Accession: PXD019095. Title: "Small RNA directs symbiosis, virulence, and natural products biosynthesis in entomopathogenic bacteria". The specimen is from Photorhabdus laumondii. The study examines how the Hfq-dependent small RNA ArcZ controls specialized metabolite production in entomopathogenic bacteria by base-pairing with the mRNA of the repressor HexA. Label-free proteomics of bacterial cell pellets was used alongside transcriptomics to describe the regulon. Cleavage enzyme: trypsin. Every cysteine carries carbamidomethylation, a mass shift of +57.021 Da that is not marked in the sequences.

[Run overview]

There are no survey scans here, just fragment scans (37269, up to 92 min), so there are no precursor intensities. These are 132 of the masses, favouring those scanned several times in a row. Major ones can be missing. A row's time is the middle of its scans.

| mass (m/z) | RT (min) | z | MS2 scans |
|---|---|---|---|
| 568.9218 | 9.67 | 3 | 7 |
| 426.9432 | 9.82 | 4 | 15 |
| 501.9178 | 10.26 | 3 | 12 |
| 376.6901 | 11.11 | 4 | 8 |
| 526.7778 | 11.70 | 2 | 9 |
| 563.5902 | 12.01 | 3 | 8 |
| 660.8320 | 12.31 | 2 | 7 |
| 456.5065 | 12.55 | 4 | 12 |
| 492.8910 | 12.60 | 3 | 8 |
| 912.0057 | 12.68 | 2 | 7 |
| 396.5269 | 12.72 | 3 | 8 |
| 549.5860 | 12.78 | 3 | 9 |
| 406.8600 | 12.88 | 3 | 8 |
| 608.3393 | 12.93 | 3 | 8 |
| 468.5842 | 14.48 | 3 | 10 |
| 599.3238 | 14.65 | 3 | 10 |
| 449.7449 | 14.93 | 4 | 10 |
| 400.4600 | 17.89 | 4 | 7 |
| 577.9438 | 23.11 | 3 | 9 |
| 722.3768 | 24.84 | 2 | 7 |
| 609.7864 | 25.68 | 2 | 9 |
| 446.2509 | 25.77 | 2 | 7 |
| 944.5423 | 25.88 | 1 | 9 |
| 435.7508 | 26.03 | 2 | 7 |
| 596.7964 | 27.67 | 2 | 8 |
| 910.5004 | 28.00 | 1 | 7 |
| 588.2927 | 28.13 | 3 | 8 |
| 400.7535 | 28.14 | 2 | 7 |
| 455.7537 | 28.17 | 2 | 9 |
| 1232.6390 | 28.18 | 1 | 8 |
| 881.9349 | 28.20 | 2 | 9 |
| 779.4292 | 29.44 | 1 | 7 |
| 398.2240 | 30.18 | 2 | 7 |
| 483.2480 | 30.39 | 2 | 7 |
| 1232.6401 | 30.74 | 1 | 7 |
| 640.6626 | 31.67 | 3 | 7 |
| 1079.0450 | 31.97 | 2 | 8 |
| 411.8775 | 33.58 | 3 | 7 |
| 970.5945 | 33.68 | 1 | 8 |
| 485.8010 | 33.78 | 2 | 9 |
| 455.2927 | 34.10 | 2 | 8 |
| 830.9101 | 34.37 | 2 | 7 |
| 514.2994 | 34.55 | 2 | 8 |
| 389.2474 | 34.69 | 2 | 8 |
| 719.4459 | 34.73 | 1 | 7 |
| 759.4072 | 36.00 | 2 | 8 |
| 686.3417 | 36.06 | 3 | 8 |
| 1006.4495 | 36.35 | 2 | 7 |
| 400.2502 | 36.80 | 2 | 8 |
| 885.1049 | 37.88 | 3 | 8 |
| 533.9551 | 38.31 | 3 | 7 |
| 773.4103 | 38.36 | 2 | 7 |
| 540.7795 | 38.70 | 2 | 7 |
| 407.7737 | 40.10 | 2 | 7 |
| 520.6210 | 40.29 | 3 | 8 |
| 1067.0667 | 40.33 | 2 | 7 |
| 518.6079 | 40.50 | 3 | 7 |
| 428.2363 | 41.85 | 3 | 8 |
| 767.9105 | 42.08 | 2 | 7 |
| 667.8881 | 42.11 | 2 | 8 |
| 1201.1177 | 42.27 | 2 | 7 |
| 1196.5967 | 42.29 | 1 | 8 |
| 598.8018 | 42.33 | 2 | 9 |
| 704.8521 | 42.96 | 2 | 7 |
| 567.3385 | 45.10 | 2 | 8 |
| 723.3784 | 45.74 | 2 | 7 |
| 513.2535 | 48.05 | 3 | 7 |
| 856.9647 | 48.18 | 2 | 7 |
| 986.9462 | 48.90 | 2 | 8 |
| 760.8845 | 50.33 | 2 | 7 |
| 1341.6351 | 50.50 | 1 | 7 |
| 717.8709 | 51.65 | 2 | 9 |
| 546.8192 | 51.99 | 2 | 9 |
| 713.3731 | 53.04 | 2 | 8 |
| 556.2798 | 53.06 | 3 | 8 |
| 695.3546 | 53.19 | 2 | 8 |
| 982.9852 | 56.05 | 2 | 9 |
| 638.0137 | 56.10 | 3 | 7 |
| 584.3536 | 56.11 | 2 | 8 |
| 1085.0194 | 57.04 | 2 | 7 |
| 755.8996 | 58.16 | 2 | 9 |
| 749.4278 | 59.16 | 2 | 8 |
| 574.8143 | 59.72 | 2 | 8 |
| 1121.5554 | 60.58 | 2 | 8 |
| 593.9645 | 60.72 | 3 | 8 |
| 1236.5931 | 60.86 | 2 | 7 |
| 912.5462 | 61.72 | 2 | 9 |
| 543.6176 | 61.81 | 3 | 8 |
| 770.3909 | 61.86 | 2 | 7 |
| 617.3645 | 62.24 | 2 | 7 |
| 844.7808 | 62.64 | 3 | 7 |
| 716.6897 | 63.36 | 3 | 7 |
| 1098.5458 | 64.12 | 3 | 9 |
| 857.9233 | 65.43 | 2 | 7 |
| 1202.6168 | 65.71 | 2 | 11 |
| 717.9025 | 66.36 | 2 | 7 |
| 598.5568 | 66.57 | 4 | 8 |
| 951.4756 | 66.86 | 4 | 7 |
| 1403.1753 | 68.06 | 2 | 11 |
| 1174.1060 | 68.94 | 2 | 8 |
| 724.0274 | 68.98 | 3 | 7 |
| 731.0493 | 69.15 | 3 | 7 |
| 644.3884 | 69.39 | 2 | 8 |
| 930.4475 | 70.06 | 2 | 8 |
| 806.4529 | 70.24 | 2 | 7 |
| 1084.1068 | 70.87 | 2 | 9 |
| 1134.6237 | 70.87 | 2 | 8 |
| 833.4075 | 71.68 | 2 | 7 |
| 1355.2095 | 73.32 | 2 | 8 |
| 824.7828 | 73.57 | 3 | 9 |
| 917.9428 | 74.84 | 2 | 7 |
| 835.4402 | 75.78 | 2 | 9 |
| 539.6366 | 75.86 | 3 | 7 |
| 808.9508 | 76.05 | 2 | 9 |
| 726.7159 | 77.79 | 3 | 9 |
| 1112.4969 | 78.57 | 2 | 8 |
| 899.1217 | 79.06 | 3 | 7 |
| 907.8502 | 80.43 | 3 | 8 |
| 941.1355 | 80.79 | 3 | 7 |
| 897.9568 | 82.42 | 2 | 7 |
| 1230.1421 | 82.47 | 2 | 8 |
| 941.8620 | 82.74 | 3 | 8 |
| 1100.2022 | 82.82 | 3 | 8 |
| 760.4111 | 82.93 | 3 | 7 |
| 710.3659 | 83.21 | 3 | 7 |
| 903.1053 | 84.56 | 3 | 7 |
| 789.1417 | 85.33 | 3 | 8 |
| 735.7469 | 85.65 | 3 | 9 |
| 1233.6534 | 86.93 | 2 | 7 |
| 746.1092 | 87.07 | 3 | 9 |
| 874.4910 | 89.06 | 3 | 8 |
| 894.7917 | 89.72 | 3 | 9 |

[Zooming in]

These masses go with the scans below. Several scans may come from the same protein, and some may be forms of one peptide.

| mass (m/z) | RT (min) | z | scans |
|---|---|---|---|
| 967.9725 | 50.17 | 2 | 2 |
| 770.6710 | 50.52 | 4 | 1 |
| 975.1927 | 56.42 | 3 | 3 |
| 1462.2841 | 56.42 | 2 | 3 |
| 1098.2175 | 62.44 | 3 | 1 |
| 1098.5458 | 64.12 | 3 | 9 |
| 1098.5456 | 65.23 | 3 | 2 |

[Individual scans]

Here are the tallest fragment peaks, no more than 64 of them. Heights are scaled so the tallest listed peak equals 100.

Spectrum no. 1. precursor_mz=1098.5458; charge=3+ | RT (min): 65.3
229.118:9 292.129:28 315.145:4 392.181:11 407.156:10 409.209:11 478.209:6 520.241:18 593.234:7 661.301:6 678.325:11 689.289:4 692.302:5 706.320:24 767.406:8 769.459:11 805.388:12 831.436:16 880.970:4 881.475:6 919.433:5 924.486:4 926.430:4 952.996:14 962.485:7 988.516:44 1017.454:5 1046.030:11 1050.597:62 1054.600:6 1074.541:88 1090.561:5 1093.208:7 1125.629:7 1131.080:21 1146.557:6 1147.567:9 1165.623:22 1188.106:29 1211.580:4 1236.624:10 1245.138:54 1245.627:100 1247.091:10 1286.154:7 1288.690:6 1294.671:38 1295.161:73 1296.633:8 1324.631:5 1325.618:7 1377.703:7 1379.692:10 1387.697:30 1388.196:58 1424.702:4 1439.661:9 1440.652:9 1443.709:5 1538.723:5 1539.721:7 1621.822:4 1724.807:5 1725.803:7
Assigned peaks:
| m/z | ion |
|---|---|
| 767.406 | y7 |
| 1050.597 | y10 +GLL |
| 1165.623 | y11 +N[Deamidated] |
| 1377.703 | y13 +PD |
| 831.436 | y16²⁺ +GAR |
| 880.970 | y17²⁺ +V |
| 924.486 | y18²⁺ +S |
| 952.996 | y19²⁺ +G |
| 988.516 | y20²⁺ +A |
| 1046.030 | y21²⁺ +D |
| 1074.541 | y22²⁺ +G |
| 1131.080 | y23²⁺ +I |
| 1188.106 | y24²⁺ +N |
| 1294.671 | y26²⁺ +VN |
| 1387.697 | y27²⁺ +W |
| 229.118 | b2 +LD |
| 392.181 | b3 +Y |
| 520.241 | b4 +Q |
| 706.320 | b5 +W |
| 805.388 | b6 +V |
| 919.433 | b7 +N |
| 1146.557 | b9 +NI |
| 1286.154 | y26-NH3²⁺ |
| 689.289 | b5-NH3 |
| 678.325 | a5 |
| 292.129 | int YQ |
| 315.145 | int QW |
| 407.156 | int DYQ |
| 478.209 | int YQW |
| 593.234 | int DYQW |
| 881.475 | y17²⁺+i |
| 1147.567 | b9+i |
| 1295.161 | y26²⁺+i |
| 1388.196 | y27²⁺+i |
Proposed sequence: LDYQWVNNIGDAGSVGARPDN[Deamidated]GLLSVGVSYR [98%]

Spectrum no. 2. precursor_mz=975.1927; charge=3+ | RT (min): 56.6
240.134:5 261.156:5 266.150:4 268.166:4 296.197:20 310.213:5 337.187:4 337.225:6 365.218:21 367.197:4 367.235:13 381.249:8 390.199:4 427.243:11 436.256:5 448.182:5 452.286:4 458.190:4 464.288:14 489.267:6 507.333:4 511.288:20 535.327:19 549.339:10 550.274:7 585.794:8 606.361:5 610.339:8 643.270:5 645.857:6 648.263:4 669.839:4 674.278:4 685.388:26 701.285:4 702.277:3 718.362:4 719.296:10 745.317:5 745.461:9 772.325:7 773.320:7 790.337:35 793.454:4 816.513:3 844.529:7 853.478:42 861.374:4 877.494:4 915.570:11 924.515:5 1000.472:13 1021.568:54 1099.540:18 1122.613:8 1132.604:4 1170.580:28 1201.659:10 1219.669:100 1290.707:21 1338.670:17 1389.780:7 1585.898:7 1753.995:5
Assigned peaks:
| m/z | ion |
|---|---|
| 261.156 | y2 +NK |
| 390.199 | y3 +E |
| 489.267 | y4 +V |
| 685.388 | y6 +PV |
| 853.478 | y8 +PA |
| 427.243 | y8²⁺ |
| 924.515 | y9 +A |
| 1021.568 | y10 +P |
| 511.288 | y10²⁺ |
| 1122.613 | y11 +T |
| 1219.669 | y12 +P |
| 610.339 | y12²⁺ |
| 1290.707 | y13 +A |
| 645.857 | y13²⁺ |
| 1389.780 | y14 +V |
| 1585.898 | y16 +PV |
| 793.454 | y16²⁺ |
| 1753.995 | y18 +PA |
| 877.494 | y18²⁺ |
| 448.182 | b4 |
| 648.263 | b6 +EA |
| 719.296 | b7 +A |
| 790.337 | b8 +A |
| 1000.472 | b10 +PI |
| 1099.540 | b11 +V |
| 1170.580 | b12 +A |
| 1338.670 | b14 +PA |
| 1201.659 | y12-H2O |
| 701.285 | b7-H2O |
| 702.277 | b7-NH3 |
| 772.325 | b8-H2O |
| 240.134 | int AAP |
| 266.150 | int PAP |
| 268.166 | int VAP |
| 296.197 | int PVV |
| 310.213 | int PIV |
| 337.187 | int APAP |
| 365.218 | int PAPV |
| 367.197 | int APTP |
| 367.235 | int APVV |
| 381.249 | int APIV |
| 464.288 | int PAPVV |
| 535.327 | int PAPVVA |
| 549.339 | int PIVAPA |
Proposed sequence: FGQDEAAAPIVAPAPVVAPTPAPAPVVENK [99%]

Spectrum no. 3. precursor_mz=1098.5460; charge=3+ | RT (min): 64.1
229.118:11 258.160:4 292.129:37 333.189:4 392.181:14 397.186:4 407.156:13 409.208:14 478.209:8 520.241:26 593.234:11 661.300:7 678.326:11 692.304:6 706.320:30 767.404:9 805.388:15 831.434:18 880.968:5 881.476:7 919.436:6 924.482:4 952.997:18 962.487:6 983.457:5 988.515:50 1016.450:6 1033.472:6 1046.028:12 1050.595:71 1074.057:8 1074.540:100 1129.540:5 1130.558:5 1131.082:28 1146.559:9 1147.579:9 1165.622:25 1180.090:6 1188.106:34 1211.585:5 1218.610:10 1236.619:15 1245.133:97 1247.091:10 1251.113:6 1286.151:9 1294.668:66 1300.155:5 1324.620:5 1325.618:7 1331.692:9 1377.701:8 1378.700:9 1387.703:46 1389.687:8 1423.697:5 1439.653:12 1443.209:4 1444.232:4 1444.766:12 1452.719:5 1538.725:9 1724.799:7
The same precursor as scan 1. Recurring here: scan 1's y19²⁺, y20²⁺, y21²⁺, y22²⁺, y23²⁺, y24²⁺, y26²⁺ and y27²⁺.
Assigned peaks:
| m/z | ion |
|---|---|
| 767.404 | y7 |
| 1050.595 | y10 +GLL |
| 1165.622 | y11 +N[Deamidated] |
| 1377.701 | y13 +PD |
| 831.434 | y16²⁺ +GAR |
| 880.968 | y17²⁺ +V |
| 924.482 | y18²⁺ +S |
| 952.997 | y19²⁺ +G |
| 988.515 | y20²⁺ +A |
| 1046.028 | y21²⁺ +D |
| 1074.540 | y22²⁺ +G |
| 1131.082 | y23²⁺ +I |
| 1188.106 | y24²⁺ +N |
| 1245.133 | y25²⁺ +N |
| 1294.668 | y26²⁺ +V |
| 1387.703 | y27²⁺ +W |
| 229.118 | b2 +LD |
| 392.181 | b3 +Y |
| 520.241 | b4 +Q |
| 706.320 | b5 +W |
| 805.388 | b6 +V |
| 919.436 | b7 +N |
| 1033.472 | b8 +N |
| 1146.559 | b9 +I |
| 1236.619 | y25-NH3²⁺ |
| 1286.151 | y26-NH3²⁺ |
| 1378.700 | y27-H2O²⁺ |
| 1443.209 | y28-NH3²⁺ |
| 1016.450 | b8-NH3 |
| 1129.540 | b9-NH3 |
| 678.326 | a5 |
| 292.129 | int YQ |
| 407.156 | int DYQ |
| 478.209 | int YQW |
| 593.234 | int DYQW |
| 881.476 | y17²⁺+i |
| 1130.558 | b9-NH3+i |
| 1147.579 | b9+i |
Proposed sequence: LDYQWVNNIGDAGSVGARPDN[Deamidated]GLLSVGVSYR [90%]

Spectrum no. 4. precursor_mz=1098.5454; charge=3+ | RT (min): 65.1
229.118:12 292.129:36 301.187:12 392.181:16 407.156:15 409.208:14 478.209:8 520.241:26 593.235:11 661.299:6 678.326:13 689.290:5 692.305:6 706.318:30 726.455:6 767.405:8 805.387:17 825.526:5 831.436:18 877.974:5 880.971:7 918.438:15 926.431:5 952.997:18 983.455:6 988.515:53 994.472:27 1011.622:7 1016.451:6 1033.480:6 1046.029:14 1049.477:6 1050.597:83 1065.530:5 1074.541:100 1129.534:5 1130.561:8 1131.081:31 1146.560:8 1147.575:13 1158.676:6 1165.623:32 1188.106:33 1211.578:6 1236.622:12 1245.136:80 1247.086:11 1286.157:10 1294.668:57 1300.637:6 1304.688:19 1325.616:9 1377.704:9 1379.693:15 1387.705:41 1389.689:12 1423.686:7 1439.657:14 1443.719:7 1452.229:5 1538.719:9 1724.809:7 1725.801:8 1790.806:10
The same precursor as scan 1 and at about the same time. The peaks in common include that scan's y19²⁺, y20²⁺, y21²⁺, y22²⁺, y23²⁺, y24²⁺, y26²⁺ and y27²⁺.
Assigned peaks:
| m/z | ion |
|---|---|
| 767.405 | y7 |
| 1050.597 | y10 +GLL |
| 1165.623 | y11 +N[Deamidated] |
| 1377.704 | y13 +PD |
| 831.436 | y16²⁺ +GAR |
| 880.971 | y17²⁺ +V |
| 952.997 | y19²⁺ +GS |
| 988.515 | y20²⁺ +A |
| 1046.029 | y21²⁺ +D |
| 1074.541 | y22²⁺ +G |
| 1131.081 | y23²⁺ +I |
| 1188.106 | y24²⁺ +N |
| 1245.136 | y25²⁺ +N |
| 1294.668 | y26²⁺ +V |
| 1387.705 | y27²⁺ +W |
| 229.118 | b2 +LD |
| 392.181 | b3 +Y |
| 520.241 | b4 +Q |
| 706.318 | b5 +W |
| 805.387 | b6 +V |
| 1033.480 | b8 +NN |
| 1146.560 | b9 +I |
| 1065.530 | y22-H2O²⁺ |
| 1236.622 | y25-NH3²⁺ |
| 1286.157 | y26-NH3²⁺ |
| 689.290 | b5-NH3 |
| 1016.451 | b8-NH3 |
| 1129.534 | b9-NH3 |
| 678.326 | a5 |
| 292.129 | int YQ |
| 407.156 | int DYQ |
| 478.209 | int YQW |
| 593.235 | int DYQW |
Proposed sequence: LDYQWVNNIGDAGSVGARPDN[Deamidated]GLLSVGVSYR [90%]

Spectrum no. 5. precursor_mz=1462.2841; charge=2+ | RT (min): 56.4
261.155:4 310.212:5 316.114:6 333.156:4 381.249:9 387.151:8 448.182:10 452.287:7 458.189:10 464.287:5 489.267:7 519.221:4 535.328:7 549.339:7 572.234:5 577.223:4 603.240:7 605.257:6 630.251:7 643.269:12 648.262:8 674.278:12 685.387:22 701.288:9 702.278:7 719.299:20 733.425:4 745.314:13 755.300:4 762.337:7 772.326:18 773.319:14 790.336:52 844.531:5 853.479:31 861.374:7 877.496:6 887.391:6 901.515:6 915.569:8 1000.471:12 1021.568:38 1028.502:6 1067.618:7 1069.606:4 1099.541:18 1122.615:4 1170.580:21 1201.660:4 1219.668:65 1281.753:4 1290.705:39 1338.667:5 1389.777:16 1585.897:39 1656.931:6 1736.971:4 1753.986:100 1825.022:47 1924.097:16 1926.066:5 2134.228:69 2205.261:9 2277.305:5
The same neutral mass as scan 2, in a different charge state and at about the same time. The peaks in common include scan 2's y10, y11, y12, y13, y14, y16, y18 and y18²⁺.
Assigned peaks:
| m/z | ion |
|---|---|
| 261.155 | y2 +NK |
| 489.267 | y4 +VE |
| 685.387 | y6 +PV |
| 853.479 | y8 +PA |
| 1021.568 | y10 +PA |
| 1122.615 | y11 +T |
| 1219.668 | y12 +P |
| 1290.705 | y13 +A |
| 1389.777 | y14 +V |
| 1585.897 | y16 +PV |
| 1656.931 | y17 +A |
| 1753.986 | y18 +P |
| 877.496 | y18²⁺ |
| 1825.022 | y19 +A |
| 1924.097 | y20 +V |
| 2134.228 | y22 +PI |
| 1067.618 | y22²⁺ |
| 2205.261 | y23 +A |
| 333.156 | b3 +FGQ |
| 448.182 | b4 +D |
| 577.223 | b5 +E |
| 648.262 | b6 +A |
| 719.299 | b7 +A |
| 790.336 | b8 +A |
| 887.391 | b9 +P |
| 1000.471 | b10 +I |
| 1099.541 | b11 +V |
| 1170.580 | b12 +A |
| 1338.667 | b14 +PA |
| 1201.660 | y12-H2O |
| 1736.971 | y18-NH3 |
| 630.251 | b6-H2O |
| 701.288 | b7-H2O |
| 702.278 | b7-NH3 |
| 772.326 | b8-H2O |
| 762.337 | a8 |
| 310.212 | int PIV |
| 316.114 | int DEA |
| 381.249 | int APIV |
| 387.151 | int DEAA |
| 464.287 | int PAPVV |
| 535.328 | int PAPVVA |
| 549.339 | int PIVAPA |
| 773.319 | b8-H2O+i |
Proposed sequence: FGQDEAAAPIVAPAPVVAPTPAPAPVVENK [99%]

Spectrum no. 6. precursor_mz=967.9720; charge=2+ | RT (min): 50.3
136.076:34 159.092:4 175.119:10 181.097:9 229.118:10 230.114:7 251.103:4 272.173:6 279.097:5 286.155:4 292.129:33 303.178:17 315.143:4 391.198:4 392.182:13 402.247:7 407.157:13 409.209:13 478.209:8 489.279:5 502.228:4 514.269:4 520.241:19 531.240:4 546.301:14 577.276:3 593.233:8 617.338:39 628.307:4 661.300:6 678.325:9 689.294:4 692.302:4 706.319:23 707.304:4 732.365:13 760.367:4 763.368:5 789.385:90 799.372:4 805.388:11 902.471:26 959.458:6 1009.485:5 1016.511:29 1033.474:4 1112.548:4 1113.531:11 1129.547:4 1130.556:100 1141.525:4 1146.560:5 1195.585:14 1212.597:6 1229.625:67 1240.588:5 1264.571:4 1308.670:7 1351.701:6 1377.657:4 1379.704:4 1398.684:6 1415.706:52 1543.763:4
Relative to scan 4, the neutral mass is about 1358.68 Da lighter. Shared peaks include that scan's b2, b3, b4, b5, b6, b8 and b9.
Assigned peaks:
| m/z | ion |
|---|---|
| 175.119 | y1 +R |
| 303.178 | y3 +GA |
| 402.247 | y4 +V |
| 489.279 | y5 +S |
| 546.301 | y6 +G |
| 617.338 | y7 +A |
| 732.365 | y8 +D |
| 789.385 | y9 +G |
| 902.471 | y10 +I |
| 1016.511 | y11 +N |
| 1130.556 | y12 +N |
| 1229.625 | y13 +V |
| 1415.706 | y14 +W |
| 1543.763 | y15 +Q |
| 229.118 | b2 +LD |
| 392.182 | b3 +Y |
| 520.241 | b4 +Q |
| 706.319 | b5 +W |
| 805.388 | b6 +V |
| 1033.474 | b8 +NN |
| 1146.560 | b9 +I |
| 286.155 | y3-NH3 |
| 1112.548 | y12-H2O |
| 1113.531 | y12-NH3 |
| 1212.597 | y13-NH3 |
| 1398.684 | y14-NH3 |
| 502.228 | b4-H2O |
| 689.294 | b5-NH3 |
| 678.325 | a5 |
| 959.458 | prec-NH3²⁺ |
| 251.103 | int DY-CO |
| 279.097 | int DY |
| 292.129 | int YQ |
| 315.143 | int QW |
| 407.157 | int DYQ |
| 478.209 | int YQW |
| 577.276 | int YQWV |
| 593.233 | int DYQW |
| 136.076 | imm(Y) |
| 159.092 | imm(W) |
Proposed sequence: LDYQWVNNIGDAGSVGAR [99%]

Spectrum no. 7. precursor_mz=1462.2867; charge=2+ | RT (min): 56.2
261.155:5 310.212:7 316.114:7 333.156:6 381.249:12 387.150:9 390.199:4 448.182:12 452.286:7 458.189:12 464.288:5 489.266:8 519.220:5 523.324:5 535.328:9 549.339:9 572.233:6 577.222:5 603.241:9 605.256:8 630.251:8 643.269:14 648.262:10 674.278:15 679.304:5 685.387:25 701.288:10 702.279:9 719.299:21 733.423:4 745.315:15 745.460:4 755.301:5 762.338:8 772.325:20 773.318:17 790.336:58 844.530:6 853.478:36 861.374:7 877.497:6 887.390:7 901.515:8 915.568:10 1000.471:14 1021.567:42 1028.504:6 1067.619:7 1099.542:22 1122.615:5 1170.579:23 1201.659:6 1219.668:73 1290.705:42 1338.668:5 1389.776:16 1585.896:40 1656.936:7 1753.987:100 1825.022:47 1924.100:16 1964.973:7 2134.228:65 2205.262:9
The same neutral mass as scan 2, at another charge and at about the same time. Recurring here: scan 2's y10, y11, y12, y13, y14, y16, y18 and y18²⁺.
Assigned peaks:
| m/z | ion |
|---|---|
| 261.155 | y2 +NK |
| 390.199 | y3 +E |
| 489.266 | y4 +V |
| 685.387 | y6 +PV |
| 853.478 | y8 +PA |
| 1021.567 | y10 +PA |
| 1122.615 | y11 +T |
| 1219.668 | y12 +P |
| 1290.705 | y13 +A |
| 1389.776 | y14 +V |
| 1585.896 | y16 +PV |
| 1656.936 | y17 +A |
| 1753.987 | y18 +P |
| 877.497 | y18²⁺ |
| 1825.022 | y19 +A |
| 1924.100 | y20 +V |
| 2134.228 | y22 +PI |
| 1067.619 | y22²⁺ |
| 2205.262 | y23 +A |
| 333.156 | b3 +FGQ |
| 448.182 | b4 +D |
| 577.222 | b5 +E |
| 648.262 | b6 +A |
| 719.299 | b7 +A |
| 790.336 | b8 +A |
| 887.390 | b9 +P |
| 1000.471 | b10 +I |
| 1099.542 | b11 +V |
| 1170.579 | b12 +A |
| 1338.668 | b14 +PA |
| 1201.659 | y12-H2O |
| 630.251 | b6-H2O |
| 701.288 | b7-H2O |
| 702.279 | b7-NH3 |
| 772.325 | b8-H2O |
| 762.338 | a8 |
| 310.212 | int PIV |
| 316.114 | int DEA |
| 381.249 | int APIV |
| 387.150 | int DEAA |
| 464.288 | int PAPVV |
| 535.328 | int PAPVVA |
| 549.339 | int PIVAPA |
| 773.318 | b8-H2O+i |
Proposed sequence: FGQDEAAAPIVAPAPVVAPTPAPAPVVENK [99%]

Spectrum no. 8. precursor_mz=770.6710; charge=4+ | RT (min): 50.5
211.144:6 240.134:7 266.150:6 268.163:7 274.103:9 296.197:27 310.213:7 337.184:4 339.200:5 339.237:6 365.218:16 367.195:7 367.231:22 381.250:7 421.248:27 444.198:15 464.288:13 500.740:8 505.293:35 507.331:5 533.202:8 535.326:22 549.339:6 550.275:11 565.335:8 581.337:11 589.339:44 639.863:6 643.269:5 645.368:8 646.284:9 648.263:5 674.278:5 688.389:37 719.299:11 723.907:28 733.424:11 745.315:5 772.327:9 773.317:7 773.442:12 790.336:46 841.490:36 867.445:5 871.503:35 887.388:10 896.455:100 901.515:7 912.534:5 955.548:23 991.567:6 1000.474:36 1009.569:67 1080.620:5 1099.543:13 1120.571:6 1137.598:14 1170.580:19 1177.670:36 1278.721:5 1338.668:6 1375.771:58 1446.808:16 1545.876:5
Against scan 7, this peptide measures about 156.10 Da heavier. Shared peaks include scan 7's b6, b7, b8, b9, b10, b11, b12 and b14. Moved by the same mass: scan 7's y4 to 645.368 (y5 here), y6 to 841.490 (y7 here), y10 to 1177.670 (y11 here), y11 to 1278.721 (y12 here), y12 to 1375.771 (y13 here).
Assigned peaks:
| m/z | ion |
|---|---|
| 645.368 | y5 |
| 841.490 | y7 +PV |
| 421.248 | y7²⁺ |
| 912.534 | y8 +A |
| 505.293 | y9²⁺ +P |
| 1080.620 | y10 +A |
| 1177.670 | y11 +P |
| 589.339 | y11²⁺ |
| 1278.721 | y12 +T |
| 639.863 | y12²⁺ |
| 1375.771 | y13 +P |
| 688.389 | y13²⁺ |
| 1446.808 | y14 +A |
| 723.907 | y14²⁺ |
| 1545.876 | y15 +V |
| 773.442 | y15²⁺ |
| 871.503 | y17²⁺ +PV |
| 581.337 | y17³⁺ |
| 955.548 | y19²⁺ +PA |
| 648.263 | b6 |
| 719.299 | b7 +A |
| 790.336 | b8 +A |
| 887.388 | b9 +P |
| 1000.474 | b10 +I |
| 1099.543 | b11 +V |
| 1170.580 | b12 +A |
| 1338.668 | b14 +PA |
| 991.567 | y9-H2O |
| 772.327 | b8-H2O |
| 773.317 | b8-NH3 |
| 211.144 | int PI |
| 240.134 | int AAP |
| 266.150 | int PAP |
| 268.163 | int VAP |
| 296.197 | int PVV |
| 310.213 | int PIV |
| 337.184 | int APAP |
| 339.200 | int VAPA |
| 365.218 | int PAPV |
| 367.195 | int APTP |
| 367.231 | int APVV |
| 381.250 | int APIV |
| 464.288 | int PAPVV |
| 535.326 | int PAPVVA |
| 549.339 | int PIVAPA |
| 565.335 | int PVVAPT |
Proposed sequence: FGQDEAAAPIVAPAPVVAPTPAPAPVVENKR [99%]
Probably co-isolated: GDTMQIPSMYSALK, charge 2, m/z 771.37; its peaks: b3 274.103, b5 533.202, b6 646.284, y8 896.455, y10 1137.598

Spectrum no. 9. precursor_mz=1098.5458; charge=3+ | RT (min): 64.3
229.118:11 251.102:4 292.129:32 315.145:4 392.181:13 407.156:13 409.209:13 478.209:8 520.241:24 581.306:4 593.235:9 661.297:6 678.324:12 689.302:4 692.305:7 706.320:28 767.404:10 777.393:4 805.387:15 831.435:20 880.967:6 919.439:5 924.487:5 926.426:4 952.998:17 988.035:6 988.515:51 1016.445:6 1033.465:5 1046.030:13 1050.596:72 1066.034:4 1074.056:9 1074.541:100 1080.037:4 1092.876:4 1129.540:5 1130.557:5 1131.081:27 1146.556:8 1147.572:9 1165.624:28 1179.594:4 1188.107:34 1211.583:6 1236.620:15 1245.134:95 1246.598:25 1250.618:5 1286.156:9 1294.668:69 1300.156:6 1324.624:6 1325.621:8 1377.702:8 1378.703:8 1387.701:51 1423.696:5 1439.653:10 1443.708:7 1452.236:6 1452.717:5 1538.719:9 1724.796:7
The same precursor as scan 1. The peaks in common include that scan's y19²⁺, y20²⁺, y21²⁺, y22²⁺, y23²⁺, y24²⁺, y26²⁺ and y27²⁺.
Assigned peaks:
| m/z | ion |
|---|---|
| 581.306 | y5 |
| 767.404 | y7 +SV |
| 1050.596 | y10 +GLL |
| 1165.624 | y11 +N[Deamidated] |
| 1377.702 | y13 +PD |
| 831.435 | y16²⁺ +GAR |
| 880.967 | y17²⁺ +V |
| 924.487 | y18²⁺ +S |
| 952.998 | y19²⁺ +G |
| 988.515 | y20²⁺ +A |
| 1046.030 | y21²⁺ +D |
| 1074.541 | y22²⁺ +G |
| 1131.081 | y23²⁺ +I |
| 1188.107 | y24²⁺ +N |
| 1245.134 | y25²⁺ +N |
| 1294.668 | y26²⁺ +V |
| 1387.701 | y27²⁺ +W |
| 229.118 | b2 +LD |
| 392.181 | b3 +Y |
| 520.241 | b4 +Q |
| 706.320 | b5 +W |
| 805.387 | b6 +V |
| 919.439 | b7 +N |
| 1033.465 | b8 +N |
| 1146.556 | b9 +I |
| 1066.034 | y22-NH3²⁺ |
| 1179.594 | y24-NH3²⁺ |
| 1236.620 | y25-NH3²⁺ |
| 1286.156 | y26-NH3²⁺ |
| 1378.703 | y27-H2O²⁺ |
| 1016.445 | b8-NH3 |
| 1129.540 | b9-NH3 |
| 678.324 | a5 |
| 777.393 | a6 |
| 1092.876 | prec-NH3³⁺ |
| 251.102 | int SY |
| 292.129 | int YQ |
| 315.145 | int QW |
| 407.156 | int DYQ |
| 478.209 | int YQW |
| 593.235 | int DYQW |
| 1130.557 | b9-NH3+i |
| 1147.572 | b9+i |
Proposed sequence: LDYQWVNNIGDAGSVGARPDN[Deamidated]GLLSVGVSYR [99%]

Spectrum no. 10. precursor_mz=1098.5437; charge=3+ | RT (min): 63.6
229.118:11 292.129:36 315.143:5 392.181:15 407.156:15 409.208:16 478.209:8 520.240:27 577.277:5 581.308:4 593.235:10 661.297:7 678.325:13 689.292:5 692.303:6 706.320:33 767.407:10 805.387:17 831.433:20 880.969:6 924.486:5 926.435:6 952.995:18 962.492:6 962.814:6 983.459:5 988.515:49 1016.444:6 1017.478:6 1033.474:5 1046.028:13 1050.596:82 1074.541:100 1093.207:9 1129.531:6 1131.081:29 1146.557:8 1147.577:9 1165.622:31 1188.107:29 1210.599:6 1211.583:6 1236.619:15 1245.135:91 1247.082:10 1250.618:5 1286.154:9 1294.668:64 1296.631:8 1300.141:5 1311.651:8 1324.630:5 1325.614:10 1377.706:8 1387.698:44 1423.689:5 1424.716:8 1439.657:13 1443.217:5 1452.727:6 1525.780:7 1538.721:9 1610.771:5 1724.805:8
The same precursor as scan 4, but 2 min earlier. The peaks in common include that scan's y20²⁺, y21²⁺, y22²⁺, y23²⁺, y24²⁺, y25²⁺, y26²⁺ and y27²⁺.
Assigned peaks:
| m/z | ion |
|---|---|
| 581.308 | y5 |
| 767.407 | y7 +SV |
| 1050.596 | y10 +GLL |
| 1165.622 | y11 +N[Deamidated] |
| 1377.706 | y13 +PD |
| 831.433 | y16²⁺ +GAR |
| 880.969 | y17²⁺ +V |
| 924.486 | y18²⁺ +S |
| 952.995 | y19²⁺ +G |
| 988.515 | y20²⁺ +A |
| 1046.028 | y21²⁺ +D |
| 1074.541 | y22²⁺ +G |
| 1131.081 | y23²⁺ +I |
| 1188.107 | y24²⁺ +N |
| 1245.135 | y25²⁺ +N |
| 1294.668 | y26²⁺ +V |
| 1387.698 | y27²⁺ +W |
| 229.118 | b2 +LD |
| 392.181 | b3 +Y |
| 520.240 | b4 +Q |
| 706.320 | b5 +W |
| 805.387 | b6 +V |
| 1033.474 | b8 +NN |
| 1146.557 | b9 +I |
| 1236.619 | y25-NH3²⁺ |
| 1286.154 | y26-NH3²⁺ |
| 1443.217 | y28-NH3²⁺ |
| 689.292 | b5-NH3 |
| 1016.444 | b8-NH3 |
| 1129.531 | b9-NH3 |
| 678.325 | a5 |
| 292.129 | int YQ |
| 315.143 | int QW |
| 407.156 | int DYQ |
| 478.209 | int YQW |
| 577.277 | int YQWV |
| 593.235 | int DYQW |
| 1147.577 | b9+i |
Proposed sequence: LDYQWVNNIGDAGSVGARPDN[Deamidated]GLLSVGVSYR [85%]; else anything else [15%]

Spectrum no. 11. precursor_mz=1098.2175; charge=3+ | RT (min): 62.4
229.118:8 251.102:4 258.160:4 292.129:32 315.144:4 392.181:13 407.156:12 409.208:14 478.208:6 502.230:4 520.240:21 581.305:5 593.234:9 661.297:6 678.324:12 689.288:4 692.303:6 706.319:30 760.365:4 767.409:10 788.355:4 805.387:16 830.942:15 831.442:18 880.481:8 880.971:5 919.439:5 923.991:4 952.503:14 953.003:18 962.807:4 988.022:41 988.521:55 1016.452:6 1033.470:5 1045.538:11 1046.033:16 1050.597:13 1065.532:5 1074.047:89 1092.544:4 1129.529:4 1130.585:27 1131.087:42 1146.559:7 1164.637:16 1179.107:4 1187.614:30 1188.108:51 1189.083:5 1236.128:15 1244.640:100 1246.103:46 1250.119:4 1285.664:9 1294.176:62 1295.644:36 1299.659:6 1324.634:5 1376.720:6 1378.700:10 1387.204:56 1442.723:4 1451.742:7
Against scan 10, the neutral mass is about 0.98 Da lighter. The peaks in common include scan 10's b4, b5, b6, b8, b9, y5, y7 and y10. Moved by the same mass, divided by the ion's charge: that scan's y11 to 1164.637, y13 to 1376.720, y16²⁺ to 830.942, y18²⁺ to 923.991, y19²⁺ to 952.503.
Assigned peaks:
| m/z | ion |
|---|---|
| 581.305 | y5 |
| 767.409 | y7 +SV |
| 880.481 | y8 +L |
| 1050.597 | y10 +GL |
| 1164.637 | y11 +N |
| 1376.720 | y13 +PD |
| 830.942 | y16²⁺ +GAR |
| 923.991 | y18²⁺ +SV |
| 952.503 | y19²⁺ +G |
| 988.022 | y20²⁺ +A |
| 1045.538 | y21²⁺ +D |
| 1074.047 | y22²⁺ +G |
| 1130.585 | y23²⁺ +I |
| 1187.614 | y24²⁺ +N |
| 1244.640 | y25²⁺ +N |
| 1294.176 | y26²⁺ +V |
| 1387.204 | y27²⁺ +W |
| 229.118 | b2 +LD |
| 392.181 | b3 +Y |
| 520.240 | b4 +Q |
| 706.319 | b5 +W |
| 805.387 | b6 +V |
| 919.439 | b7 +N |
| 1033.470 | b8 +N |
| 1146.559 | b9 +I |
| 1065.532 | y22-NH3²⁺ |
| 1179.107 | y24-NH3²⁺ |
| 1236.128 | y25-NH3²⁺ |
| 1285.664 | y26-NH3²⁺ |
| 1378.700 | y27-NH3²⁺ |
| 1442.723 | y28-NH3²⁺ |
| 502.230 | b4-H2O |
| 689.288 | b5-NH3 |
| 788.355 | b6-NH3 |
| 1016.452 | b8-NH3 |
| 1129.529 | b9-NH3 |
| 678.324 | a5 |
| 1092.544 | prec-NH3³⁺ |
| 251.102 | int SY |
| 292.129 | int YQ |
| 315.144 | int QW |
| 407.156 | int DYQ |
| 478.208 | int YQW |
| 593.234 | int DYQW |
| 831.442 | y16²⁺+i |
| 953.003 | y19²⁺+i |
| 988.521 | y20²⁺+i |
| 1046.033 | y21²⁺+i |
| 1131.087 | y23²⁺+i |
| 1188.108 | y24²⁺+i |
Proposed sequence: LDYQWVNNIGDAGSVGARPDNGLLSVGVSYR [99%]

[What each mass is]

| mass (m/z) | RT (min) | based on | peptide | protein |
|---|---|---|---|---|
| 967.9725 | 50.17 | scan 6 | LDYQWVNNIGDAGSVGAR | ompA |
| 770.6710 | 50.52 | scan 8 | FGQDEAAAPIVAPAPVVAPTPAPAPVVENKR | ompA |
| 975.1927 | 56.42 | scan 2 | FGQDEAAAPIVAPAPVVAPTPAPAPVVENK | ompA |
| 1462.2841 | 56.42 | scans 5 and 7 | FGQDEAAAPIVAPAPVVAPTPAPAPVVENK | ompA |
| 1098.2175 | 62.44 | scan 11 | LDYQWVNNIGDAGSVGARPDNGLLSVGVSYR | ompA |
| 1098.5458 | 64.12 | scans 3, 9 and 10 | LDYQWVNNIGDAGSVGARPDN[Deamidated]GLLSVGVSYR | ompA |
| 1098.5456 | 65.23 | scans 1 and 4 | LDYQWVNNIGDAGSVGARPDN[Deamidated]GLLSVGVSYR | ompA |

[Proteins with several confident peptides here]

- Scans 1, 2, 3, 4, 5, 6, 7, 8, 9, 10 and 11: 4 peptides of Outer membrane protein A (ompA, A0A6L9JDQ2). These scans cover residues 172-233 of its 368 residues.